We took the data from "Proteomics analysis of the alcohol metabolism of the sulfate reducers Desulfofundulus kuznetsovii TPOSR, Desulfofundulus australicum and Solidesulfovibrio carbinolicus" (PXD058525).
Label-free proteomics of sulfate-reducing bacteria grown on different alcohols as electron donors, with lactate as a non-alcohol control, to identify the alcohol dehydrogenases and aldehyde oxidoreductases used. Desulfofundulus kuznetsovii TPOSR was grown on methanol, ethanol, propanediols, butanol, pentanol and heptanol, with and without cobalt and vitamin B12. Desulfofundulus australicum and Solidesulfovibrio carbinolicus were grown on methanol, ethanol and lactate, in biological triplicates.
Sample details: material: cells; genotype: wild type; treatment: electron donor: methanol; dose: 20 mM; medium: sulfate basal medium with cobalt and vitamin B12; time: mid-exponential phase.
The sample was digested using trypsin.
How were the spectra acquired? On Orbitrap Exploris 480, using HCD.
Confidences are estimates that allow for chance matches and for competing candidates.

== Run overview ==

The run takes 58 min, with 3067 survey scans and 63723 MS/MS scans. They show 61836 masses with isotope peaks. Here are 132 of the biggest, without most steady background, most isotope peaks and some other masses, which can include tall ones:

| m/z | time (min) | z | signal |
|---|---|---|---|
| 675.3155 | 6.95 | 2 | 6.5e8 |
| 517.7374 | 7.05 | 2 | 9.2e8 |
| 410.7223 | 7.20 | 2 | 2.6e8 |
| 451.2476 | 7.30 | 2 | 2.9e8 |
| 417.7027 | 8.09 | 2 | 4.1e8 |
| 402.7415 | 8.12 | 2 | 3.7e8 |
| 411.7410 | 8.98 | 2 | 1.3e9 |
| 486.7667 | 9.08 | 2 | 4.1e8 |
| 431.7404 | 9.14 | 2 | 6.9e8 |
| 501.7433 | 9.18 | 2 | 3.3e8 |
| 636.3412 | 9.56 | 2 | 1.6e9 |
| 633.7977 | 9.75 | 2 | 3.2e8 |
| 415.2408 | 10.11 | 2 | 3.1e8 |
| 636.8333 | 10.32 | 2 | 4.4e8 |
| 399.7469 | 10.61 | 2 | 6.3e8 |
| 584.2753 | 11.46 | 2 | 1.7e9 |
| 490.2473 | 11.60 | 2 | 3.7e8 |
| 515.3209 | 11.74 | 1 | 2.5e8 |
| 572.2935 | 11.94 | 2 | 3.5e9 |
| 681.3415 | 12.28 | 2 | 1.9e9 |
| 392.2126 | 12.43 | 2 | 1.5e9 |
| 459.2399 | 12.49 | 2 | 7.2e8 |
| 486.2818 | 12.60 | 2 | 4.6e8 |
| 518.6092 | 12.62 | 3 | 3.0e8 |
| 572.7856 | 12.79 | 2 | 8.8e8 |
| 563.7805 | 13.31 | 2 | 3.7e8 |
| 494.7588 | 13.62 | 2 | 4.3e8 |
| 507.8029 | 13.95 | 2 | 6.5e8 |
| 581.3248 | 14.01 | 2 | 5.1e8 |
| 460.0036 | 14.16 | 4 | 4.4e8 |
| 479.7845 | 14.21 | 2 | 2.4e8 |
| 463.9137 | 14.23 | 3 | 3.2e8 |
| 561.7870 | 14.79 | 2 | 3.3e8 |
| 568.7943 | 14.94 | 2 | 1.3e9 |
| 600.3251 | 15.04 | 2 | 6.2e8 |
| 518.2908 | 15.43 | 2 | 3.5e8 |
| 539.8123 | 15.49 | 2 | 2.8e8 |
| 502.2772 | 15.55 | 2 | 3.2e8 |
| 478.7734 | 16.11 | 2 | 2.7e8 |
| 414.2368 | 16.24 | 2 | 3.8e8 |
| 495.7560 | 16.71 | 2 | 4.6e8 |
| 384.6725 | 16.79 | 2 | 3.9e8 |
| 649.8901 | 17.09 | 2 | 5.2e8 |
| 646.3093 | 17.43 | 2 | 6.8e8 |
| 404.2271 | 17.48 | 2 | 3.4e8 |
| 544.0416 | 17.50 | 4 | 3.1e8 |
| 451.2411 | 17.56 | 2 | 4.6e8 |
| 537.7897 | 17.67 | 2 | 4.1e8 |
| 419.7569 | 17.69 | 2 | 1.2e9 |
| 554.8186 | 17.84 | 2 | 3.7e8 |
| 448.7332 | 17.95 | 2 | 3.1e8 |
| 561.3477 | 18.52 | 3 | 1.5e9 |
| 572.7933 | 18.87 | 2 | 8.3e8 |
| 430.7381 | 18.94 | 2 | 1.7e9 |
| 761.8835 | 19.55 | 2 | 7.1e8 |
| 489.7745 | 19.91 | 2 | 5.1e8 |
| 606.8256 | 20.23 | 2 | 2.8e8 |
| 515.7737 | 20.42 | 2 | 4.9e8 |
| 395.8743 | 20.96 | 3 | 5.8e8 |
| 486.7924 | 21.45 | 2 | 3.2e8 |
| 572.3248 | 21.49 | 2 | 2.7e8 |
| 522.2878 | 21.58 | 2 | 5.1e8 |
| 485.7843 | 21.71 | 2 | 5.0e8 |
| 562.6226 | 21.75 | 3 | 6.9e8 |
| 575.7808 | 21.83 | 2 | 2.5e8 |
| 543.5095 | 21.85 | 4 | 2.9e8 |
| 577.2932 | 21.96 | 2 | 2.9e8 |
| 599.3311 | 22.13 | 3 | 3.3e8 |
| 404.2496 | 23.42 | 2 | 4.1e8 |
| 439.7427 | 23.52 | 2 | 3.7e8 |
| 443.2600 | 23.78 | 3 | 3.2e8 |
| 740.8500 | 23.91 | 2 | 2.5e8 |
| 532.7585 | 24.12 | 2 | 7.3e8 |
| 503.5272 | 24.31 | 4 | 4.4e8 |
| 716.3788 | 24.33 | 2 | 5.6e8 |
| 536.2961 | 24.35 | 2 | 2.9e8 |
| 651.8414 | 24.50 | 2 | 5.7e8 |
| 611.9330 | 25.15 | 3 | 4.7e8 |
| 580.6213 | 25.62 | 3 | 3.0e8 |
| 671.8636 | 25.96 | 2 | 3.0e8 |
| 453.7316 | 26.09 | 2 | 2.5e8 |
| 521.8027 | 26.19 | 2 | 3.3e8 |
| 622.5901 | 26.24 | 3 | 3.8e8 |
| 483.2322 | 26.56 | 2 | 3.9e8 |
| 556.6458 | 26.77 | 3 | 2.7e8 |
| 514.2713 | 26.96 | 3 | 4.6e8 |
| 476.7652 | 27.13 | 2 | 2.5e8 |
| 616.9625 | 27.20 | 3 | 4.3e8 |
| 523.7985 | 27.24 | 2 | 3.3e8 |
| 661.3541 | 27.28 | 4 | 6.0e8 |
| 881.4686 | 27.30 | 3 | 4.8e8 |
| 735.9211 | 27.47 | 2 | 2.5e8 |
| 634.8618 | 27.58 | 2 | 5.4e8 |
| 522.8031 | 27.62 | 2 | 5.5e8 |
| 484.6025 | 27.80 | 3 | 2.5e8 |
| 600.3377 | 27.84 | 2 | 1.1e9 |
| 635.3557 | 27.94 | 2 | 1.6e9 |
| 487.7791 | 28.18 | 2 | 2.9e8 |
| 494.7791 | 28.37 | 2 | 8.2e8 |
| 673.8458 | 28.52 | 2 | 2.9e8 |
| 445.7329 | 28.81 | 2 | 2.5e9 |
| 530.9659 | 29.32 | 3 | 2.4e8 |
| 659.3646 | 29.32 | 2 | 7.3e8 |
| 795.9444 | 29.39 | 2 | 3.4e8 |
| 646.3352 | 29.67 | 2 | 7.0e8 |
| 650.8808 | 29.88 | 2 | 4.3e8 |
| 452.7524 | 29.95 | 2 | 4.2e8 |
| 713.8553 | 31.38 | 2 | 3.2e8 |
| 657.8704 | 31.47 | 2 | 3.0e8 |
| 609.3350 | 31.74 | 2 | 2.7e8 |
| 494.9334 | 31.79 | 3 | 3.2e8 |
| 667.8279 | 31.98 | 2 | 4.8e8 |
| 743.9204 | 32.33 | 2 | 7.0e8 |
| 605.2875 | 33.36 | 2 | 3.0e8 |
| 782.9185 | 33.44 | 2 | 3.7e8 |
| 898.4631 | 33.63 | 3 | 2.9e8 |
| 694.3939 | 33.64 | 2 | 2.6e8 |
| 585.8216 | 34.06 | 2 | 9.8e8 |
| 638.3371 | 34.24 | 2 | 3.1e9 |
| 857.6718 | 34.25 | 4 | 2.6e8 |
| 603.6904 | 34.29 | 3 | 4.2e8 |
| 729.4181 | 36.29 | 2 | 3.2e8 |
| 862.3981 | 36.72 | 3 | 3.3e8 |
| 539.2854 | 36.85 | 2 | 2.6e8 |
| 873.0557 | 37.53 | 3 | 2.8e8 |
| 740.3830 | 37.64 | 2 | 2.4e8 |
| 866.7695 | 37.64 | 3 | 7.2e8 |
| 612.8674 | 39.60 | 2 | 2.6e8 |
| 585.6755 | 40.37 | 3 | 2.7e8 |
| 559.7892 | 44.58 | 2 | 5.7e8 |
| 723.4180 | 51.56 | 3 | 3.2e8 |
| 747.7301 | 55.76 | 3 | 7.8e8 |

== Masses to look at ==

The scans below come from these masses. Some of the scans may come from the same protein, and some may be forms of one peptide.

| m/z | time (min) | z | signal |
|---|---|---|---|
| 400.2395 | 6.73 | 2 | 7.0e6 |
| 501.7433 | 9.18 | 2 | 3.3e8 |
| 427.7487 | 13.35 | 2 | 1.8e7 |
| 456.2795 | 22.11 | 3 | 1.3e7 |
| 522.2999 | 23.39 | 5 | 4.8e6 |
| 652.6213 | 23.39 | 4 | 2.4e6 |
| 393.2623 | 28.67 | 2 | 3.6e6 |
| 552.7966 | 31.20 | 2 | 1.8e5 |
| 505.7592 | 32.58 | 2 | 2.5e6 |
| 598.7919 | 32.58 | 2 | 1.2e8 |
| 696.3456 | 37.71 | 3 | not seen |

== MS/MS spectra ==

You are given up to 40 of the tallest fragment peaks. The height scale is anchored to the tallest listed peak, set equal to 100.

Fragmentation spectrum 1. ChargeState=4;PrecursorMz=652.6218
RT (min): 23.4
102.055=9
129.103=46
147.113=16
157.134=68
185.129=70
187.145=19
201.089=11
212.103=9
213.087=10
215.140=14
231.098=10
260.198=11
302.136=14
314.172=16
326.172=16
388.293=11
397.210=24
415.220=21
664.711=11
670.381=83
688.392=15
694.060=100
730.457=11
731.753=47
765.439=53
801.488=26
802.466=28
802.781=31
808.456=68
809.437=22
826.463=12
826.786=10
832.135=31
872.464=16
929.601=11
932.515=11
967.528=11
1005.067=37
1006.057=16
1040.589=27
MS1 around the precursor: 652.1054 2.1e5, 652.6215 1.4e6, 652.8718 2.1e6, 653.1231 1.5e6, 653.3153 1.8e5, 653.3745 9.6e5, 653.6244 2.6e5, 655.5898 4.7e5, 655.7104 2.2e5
Putative peptide: LAETIAPARPGNSAESLKAVQDKLK
Confidence: 90%
Source protein: Periplasmic [NiFe] hydrogenase large subunit (C3Y92_13770, A0A4V0YR16, Solidesulfovibrio carbinolicus)
Identified fragments: 694.060: y20^3, 670.381: y19^3, 185.129: b2, 157.134: a2, 808.456: y23^3, 765.439: y22^3, 731.753: y21^3, 129.103: y1-H2O, 1005.067: y19^2, 832.135: y24^3, 1040.589: y20^2, 801.488: y7, 397.210: b4-H2O, 415.220: b4, 187.145: internal-TI-CO, 147.113: y1, 314.172: b3, 215.140: internal-TI, 302.136: internal-AET, 929.601: y8, 388.293: y3, 730.457: y6, 260.198: y2, 201.089: internal-AE, 231.098: internal-ET, 213.087: internal-ET-H2O, 102.055: Imm-E

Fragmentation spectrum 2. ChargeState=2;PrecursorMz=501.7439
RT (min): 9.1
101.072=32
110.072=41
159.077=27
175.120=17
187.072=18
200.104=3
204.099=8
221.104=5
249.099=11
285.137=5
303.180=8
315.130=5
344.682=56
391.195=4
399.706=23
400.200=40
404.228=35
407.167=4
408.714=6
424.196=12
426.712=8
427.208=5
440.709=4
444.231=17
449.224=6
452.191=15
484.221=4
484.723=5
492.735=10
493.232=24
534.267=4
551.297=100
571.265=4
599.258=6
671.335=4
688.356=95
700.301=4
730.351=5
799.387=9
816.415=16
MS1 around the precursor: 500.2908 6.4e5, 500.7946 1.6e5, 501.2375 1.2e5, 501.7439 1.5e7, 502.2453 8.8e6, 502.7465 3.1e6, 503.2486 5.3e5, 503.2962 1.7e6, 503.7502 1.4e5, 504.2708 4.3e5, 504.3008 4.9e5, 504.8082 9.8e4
Putative peptide: DAQHFTQR
Confidence: 99%
Source protein: Periplasmic [NiFe] hydrogenase large subunit (C3Y92_13770, A0A4V0YR16, Solidesulfovibrio carbinolicus)
Identified fragments: 551.297: y4, 688.356: y5, 344.682: y5^2, 110.072: Imm-H, 400.200: y6-NH3^2, 404.228: y3, 101.072: Imm-Q, 159.077: a2, 493.232: precursor-NH3^2, 399.706: y6-H2O^2, 187.072: b2, 175.120: y1, 444.231: y7^2, 816.415: y6, 452.191: b4, 424.196: a4, 492.735: precursor-H2O^2, 799.387: y6-NH3, 303.180: y2, 408.714: y6^2, 599.258: b5, 285.137: internal-HF, 315.130: b3, 571.265: a5, 671.335: y5-NH3, 534.267: y4-NH3, 200.104: internal-AQ

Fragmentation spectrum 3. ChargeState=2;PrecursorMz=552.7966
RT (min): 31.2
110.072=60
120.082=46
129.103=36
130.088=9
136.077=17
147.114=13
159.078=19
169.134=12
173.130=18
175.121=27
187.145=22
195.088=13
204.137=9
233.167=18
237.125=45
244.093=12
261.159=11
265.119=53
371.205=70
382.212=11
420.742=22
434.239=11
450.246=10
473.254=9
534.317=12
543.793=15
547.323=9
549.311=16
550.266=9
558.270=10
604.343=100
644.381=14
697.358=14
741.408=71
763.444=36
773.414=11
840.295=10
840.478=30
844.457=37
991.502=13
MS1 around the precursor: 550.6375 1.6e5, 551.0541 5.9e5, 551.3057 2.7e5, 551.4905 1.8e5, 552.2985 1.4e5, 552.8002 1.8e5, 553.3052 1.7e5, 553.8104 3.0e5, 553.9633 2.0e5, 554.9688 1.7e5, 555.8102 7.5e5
Putative peptide: TYVHGLASTR
Confidence: 99%
Source protein: Periplasmic [NiFe] hydrogenase large subunit (C3Y92_13770, A0A4V0YR16, Solidesulfovibrio carbinolicus)
Identified fragments: 604.343: y6, 741.408: y7, 371.205: y7^2, 110.072: Imm-H, 265.119: b2, 237.125: a2, 840.478: y8, 175.121: y1, 420.742: y8^2, 159.078: internal-AS, 136.077: Imm-Y, 543.793: precursor-H2O^2, 195.088: internal-HG, 434.239: y4, 558.270: b5, 547.323: y5

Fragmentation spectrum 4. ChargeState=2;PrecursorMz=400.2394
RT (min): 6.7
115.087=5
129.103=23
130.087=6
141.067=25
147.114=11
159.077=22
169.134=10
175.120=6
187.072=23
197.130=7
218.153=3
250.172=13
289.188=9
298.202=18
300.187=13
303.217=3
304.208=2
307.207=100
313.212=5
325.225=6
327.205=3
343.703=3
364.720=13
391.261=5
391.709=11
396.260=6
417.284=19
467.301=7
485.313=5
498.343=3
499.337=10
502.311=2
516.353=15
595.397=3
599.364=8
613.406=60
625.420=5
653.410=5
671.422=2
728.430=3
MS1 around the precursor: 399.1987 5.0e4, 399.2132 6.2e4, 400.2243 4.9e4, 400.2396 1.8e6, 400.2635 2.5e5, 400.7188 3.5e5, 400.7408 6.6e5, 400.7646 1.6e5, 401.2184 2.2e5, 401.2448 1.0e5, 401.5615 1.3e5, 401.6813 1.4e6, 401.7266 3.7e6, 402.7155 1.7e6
Putative peptide: ADPVKAAK
Confidence: 99%
Source protein: Periplasmic [NiFe] hydrogenase large subunit (C3Y92_13770, A0A4V0YR16, Solidesulfovibrio carbinolicus)
Identified fragments: 307.207: y6^2, 613.406: y6, 129.103: y1-H2O, 187.072: b2, 159.077: a2, 417.284: y4, 516.353: y5, 364.720: y7^2, 147.114: y1, 169.134: internal-PV-CO, 289.188: y3, 197.130: internal-PV, 467.301: internal-PVKAA, 130.087: y1-NH3, 396.260: internal-PVKA, 325.225: internal-PVK, 728.430: y7, 218.153: y2

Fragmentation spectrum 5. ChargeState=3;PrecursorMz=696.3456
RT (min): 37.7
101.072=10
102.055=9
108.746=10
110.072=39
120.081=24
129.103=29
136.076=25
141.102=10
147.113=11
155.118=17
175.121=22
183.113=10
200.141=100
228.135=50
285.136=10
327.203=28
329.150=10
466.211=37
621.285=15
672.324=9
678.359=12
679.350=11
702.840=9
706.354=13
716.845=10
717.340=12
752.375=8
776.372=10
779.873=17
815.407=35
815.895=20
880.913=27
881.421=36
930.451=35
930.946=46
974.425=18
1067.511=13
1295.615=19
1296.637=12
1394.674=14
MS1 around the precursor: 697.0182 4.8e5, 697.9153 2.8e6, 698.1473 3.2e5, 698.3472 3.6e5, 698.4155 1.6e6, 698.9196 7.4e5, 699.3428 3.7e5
Putative peptide: NLVMASQYLHDHLVHFY
Confidence: 99%
Source protein: Periplasmic [NiFe] hydrogenase large subunit (C3Y92_13770, A0A4V0YR16, Solidesulfovibrio carbinolicus)
Identified fragments: 200.141: a2, 228.135: b2, 110.072: Imm-H, 466.211: y3, 881.421: y14^2 13C, 815.407: y6, 930.451: y7, 327.203: b3, 880.913: y14^2, 136.076: Imm-Y, 120.081: Imm-F, 779.873: y12^2, 1067.511: y8, 678.359: y5, 101.072: Imm-Q, 285.136: internal-HF, 329.150: y2, 672.324: y10^2

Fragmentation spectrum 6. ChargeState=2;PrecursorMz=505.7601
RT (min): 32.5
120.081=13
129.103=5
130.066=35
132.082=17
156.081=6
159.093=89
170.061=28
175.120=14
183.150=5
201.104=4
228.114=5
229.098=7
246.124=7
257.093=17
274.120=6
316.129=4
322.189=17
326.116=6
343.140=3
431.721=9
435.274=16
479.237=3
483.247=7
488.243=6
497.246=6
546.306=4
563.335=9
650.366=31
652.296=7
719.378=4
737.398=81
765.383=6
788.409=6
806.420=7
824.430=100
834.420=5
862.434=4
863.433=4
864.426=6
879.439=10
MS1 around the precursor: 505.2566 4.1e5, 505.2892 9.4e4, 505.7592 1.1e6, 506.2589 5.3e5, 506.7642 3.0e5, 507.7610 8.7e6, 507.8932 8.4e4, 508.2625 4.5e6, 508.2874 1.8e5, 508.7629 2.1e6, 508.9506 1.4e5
Putative peptide: WSSSQLFR
Confidence: 99%
Source protein: Periplasmic [NiFe] hydrogenase large subunit (C3Y92_13770, A0A4V0YR16, Solidesulfovibrio carbinolicus)
Identified fragments: 824.430: y7, 159.093: Imm-W, 737.398: y6, 650.366: y5, 322.189: y2, 435.274: y3, 175.120: y1, 120.081: Imm-F, 563.335: y4, 246.124: a2, 806.420: y7-H2O, 497.246: precursor-NH3^2, 274.120: b2, 546.306: y4-NH3, 343.140: b3-H2O

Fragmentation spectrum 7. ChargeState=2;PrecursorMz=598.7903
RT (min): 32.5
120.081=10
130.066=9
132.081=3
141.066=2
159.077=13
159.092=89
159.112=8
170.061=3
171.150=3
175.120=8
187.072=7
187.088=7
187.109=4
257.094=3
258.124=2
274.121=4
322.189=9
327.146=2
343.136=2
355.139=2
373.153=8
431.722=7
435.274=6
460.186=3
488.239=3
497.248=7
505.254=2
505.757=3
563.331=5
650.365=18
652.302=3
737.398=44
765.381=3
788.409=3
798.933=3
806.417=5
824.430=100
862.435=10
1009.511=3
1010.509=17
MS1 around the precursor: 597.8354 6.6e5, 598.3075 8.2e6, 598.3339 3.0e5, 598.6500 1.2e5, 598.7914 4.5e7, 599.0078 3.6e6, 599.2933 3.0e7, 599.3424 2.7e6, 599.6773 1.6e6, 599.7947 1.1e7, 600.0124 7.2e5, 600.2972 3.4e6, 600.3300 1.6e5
Relative to scan 6, this peptide measures about 186.06 Da heavier. The two peak together, so the shorter may have broken off the longer in the ion source. Recurring here: that scan's y1, y2, y3, y4, y5, y6 and y7. Moved by the same mass: scan 6's b2 to 460.186 (b4 here).
Putative peptide: DAWSSSQLFR
Confidence: 99%
Source protein: Periplasmic [NiFe] hydrogenase large subunit (C3Y92_13770, A0A4V0YR16, Solidesulfovibrio carbinolicus)
Identified fragments: 824.430: y7, 159.092: Imm-W, 737.398: y6, 650.365: y5, 1010.509: y8, 159.077: a2, 120.081: Imm-F, 322.189: y2, 373.153: b3, 175.120: y1, 187.072: b2, 497.248: y8-NH3^2, 435.274: y3, 563.331: y4, 806.417: y7-H2O, 274.121: internal-WS, 505.757: y8^2, 460.186: b4, 355.139: b3-H2O, 258.124: internal-AW

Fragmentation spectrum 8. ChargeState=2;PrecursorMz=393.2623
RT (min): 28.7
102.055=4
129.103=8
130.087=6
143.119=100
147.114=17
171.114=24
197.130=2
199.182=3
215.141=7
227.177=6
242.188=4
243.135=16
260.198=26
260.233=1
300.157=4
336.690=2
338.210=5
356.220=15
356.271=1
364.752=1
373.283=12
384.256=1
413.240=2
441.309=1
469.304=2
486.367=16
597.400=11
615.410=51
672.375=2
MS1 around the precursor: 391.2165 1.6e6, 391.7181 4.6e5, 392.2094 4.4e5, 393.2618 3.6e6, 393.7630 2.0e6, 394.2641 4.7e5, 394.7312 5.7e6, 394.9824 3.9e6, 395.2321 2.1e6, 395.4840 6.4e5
Putative peptide: GLEIILK
Confidence: 98%
Source protein: Periplasmic [NiFe] hydrogenase large subunit (C3Y92_13770, A0A4V0YR16, Solidesulfovibrio carbinolicus)
Identified fragments: 143.119: a2, 615.410: y5, 260.198: y2, 171.114: b2, 147.114: y1, 486.367: y4, 243.135: internal-LE, 356.220: internal-LEI, 373.283: y3, 597.400: y5-H2O, 129.103: y1-H2O, 215.141: internal-LE-CO, 130.087: y1-NH3, 227.177: internal-II, 338.210: internal-LEI-H2O, 300.157: b3, 102.055: Imm-E, 242.188: y2-H2O, 199.182: internal-II-CO, 469.304: internal-LEII, 413.240: b4, 364.752: y6^2, 384.256: precursor-H2O^2

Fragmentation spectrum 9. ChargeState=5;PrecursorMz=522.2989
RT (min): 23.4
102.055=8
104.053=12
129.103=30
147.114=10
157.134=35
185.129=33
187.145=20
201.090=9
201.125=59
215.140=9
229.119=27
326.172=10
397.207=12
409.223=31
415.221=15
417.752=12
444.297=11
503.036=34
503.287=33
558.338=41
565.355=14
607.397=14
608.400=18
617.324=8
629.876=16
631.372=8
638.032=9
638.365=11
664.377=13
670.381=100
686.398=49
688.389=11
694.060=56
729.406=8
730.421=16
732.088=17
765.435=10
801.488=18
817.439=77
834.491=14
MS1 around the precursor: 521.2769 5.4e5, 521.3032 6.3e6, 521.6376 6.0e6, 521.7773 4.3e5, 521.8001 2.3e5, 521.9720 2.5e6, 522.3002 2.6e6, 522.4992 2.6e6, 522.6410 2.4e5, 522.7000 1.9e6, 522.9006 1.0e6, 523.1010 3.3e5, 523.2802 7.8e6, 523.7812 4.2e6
Same neutral mass as scan 1, in a different charge state and at about the same time. Shared peaks include scan 1's b2, b4, y1, y7, y19^3, y20^3 and y22^3.
Putative peptide: LAETIAPARPGNSAESLKAVQDKLK
Confidence: 90%
Source protein: Periplasmic [NiFe] hydrogenase large subunit (C3Y92_13770, A0A4V0YR16, Solidesulfovibrio carbinolicus)
Identified fragments: 670.381: y19^3, 694.060: y20^3, 157.134: a2, 185.129: b2, 129.103: y1-H2O, 801.488: y7, 629.876: y11^2, 415.221: b4, 565.355: y10^2, 397.207: b4-H2O, 638.365: y18^3 13C, 765.435: y22^3, 147.114: y1, 638.032: y18^3, 102.055: Imm-E
Further peaks fit a co-eluting peptide: DIMQNGVIR, 2+, precursor 523.28. Ions: 229.119: b2, 444.297: y4, 558.338: y5, 686.398: y6, 817.439: y7

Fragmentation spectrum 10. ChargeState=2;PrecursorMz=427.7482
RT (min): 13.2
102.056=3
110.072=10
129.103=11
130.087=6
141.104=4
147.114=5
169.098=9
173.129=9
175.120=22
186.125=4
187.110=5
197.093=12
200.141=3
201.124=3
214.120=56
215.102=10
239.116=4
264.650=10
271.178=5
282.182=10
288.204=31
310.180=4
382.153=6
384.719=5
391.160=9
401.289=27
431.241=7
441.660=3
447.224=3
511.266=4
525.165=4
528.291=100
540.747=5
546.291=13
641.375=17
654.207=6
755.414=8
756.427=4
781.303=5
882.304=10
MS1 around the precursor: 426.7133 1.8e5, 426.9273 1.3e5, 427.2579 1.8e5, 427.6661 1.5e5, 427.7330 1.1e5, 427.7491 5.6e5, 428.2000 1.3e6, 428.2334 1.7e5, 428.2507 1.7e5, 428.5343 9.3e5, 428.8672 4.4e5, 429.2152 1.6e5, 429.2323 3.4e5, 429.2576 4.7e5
Putative peptide: VNIPANAR
Confidence: 99%
Source protein: Periplasmic [NiFe] hydrogenase large subunit (C3Y92_13770, A0A4V0YR16, Solidesulfovibrio carbinolicus)
Identified fragments: 528.291: y5, 214.120: b2, 175.120: y1, 641.375: y6, 197.093: b2-NH3, 282.182: internal-IPA, 264.650: y5^2, 169.098: internal-PA, 755.414: y7, 431.241: y4, 511.266: y5-NH3, 186.125: a2, 141.104: internal-PA-CO, 310.180: b3-NH3

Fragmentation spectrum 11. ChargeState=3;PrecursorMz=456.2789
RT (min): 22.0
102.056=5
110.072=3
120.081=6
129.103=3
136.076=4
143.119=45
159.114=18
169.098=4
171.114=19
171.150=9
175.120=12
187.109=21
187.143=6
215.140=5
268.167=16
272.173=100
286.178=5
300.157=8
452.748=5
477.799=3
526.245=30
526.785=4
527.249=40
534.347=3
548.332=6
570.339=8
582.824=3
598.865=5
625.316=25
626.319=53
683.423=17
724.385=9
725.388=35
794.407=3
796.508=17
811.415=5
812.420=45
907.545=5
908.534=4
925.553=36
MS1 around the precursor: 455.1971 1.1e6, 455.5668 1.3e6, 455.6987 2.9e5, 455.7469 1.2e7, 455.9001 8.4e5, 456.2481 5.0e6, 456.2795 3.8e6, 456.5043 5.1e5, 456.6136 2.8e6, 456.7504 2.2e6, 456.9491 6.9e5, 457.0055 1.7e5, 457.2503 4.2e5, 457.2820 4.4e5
Putative peptide: GLEIILKGRDPR
Confidence: 90%
Source protein: Periplasmic [NiFe] hydrogenase large subunit (C3Y92_13770, A0A4V0YR16, Solidesulfovibrio carbinolicus)
Identified fragments: 272.173: y2, 143.119: a2, 171.114: b2, 175.120: y1, 300.157: b3, 548.332: b10^2, 598.865: y10^2, 102.056: Imm-E, 477.799: y8^2
Further peaks fit a co-eluting peptide: VSVVGMYR, 2+, precursor 455.75. Ions: 187.109: b2, 286.178: b3, 526.245: y4, 625.316: y5, 724.385: y6, 811.415: y7

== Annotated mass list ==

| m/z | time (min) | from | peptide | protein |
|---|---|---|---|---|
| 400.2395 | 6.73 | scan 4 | ADPVKAAK | Periplasmic [NiFe] hydrogenase large subunit (A0A4V0YR16) |
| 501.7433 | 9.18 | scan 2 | DAQHFTQR | Periplasmic [NiFe] hydrogenase large subunit (A0A4V0YR16) |
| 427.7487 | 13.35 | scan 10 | VNIPANAR | Periplasmic [NiFe] hydrogenase large subunit (A0A4V0YR16) |
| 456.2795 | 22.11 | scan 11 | GLEIILKGRDPR | Periplasmic [NiFe] hydrogenase large subunit (A0A4V0YR16) |
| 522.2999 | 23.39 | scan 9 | LAETIAPARPGNSAESLKAVQDKLK | Periplasmic [NiFe] hydrogenase large subunit (A0A4V0YR16) |
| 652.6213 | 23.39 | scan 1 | LAETIAPARPGNSAESLKAVQDKLK | Periplasmic [NiFe] hydrogenase large subunit (A0A4V0YR16) |
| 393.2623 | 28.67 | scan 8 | GLEIILK | Periplasmic [NiFe] hydrogenase large subunit (A0A4V0YR16) |
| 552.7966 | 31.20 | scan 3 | TYVHGLASTR | Periplasmic [NiFe] hydrogenase large subunit (A0A4V0YR16) |
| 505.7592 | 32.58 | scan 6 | WSSSQLFR | Periplasmic [NiFe] hydrogenase large subunit (A0A4V0YR16) |
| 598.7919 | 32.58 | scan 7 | DAWSSSQLFR | Periplasmic [NiFe] hydrogenase large subunit (A0A4V0YR16) |
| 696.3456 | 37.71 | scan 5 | NLVMASQYLHDHLVHFY | Periplasmic [NiFe] hydrogenase large subunit (A0A4V0YR16) |

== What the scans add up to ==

- Scans 1, 2, 3, 4, 5, 6, 7, 8, 9, 10 and 11: 10 peptides of Periplasmic [NiFe] hydrogenase large subunit (C3Y92_13770, A0A4V0YR16, Solidesulfovibrio carbinolicus). These scans cover residues 41-70, 76-85, 93-100, 104-120 and 136-168 of its 564 residues.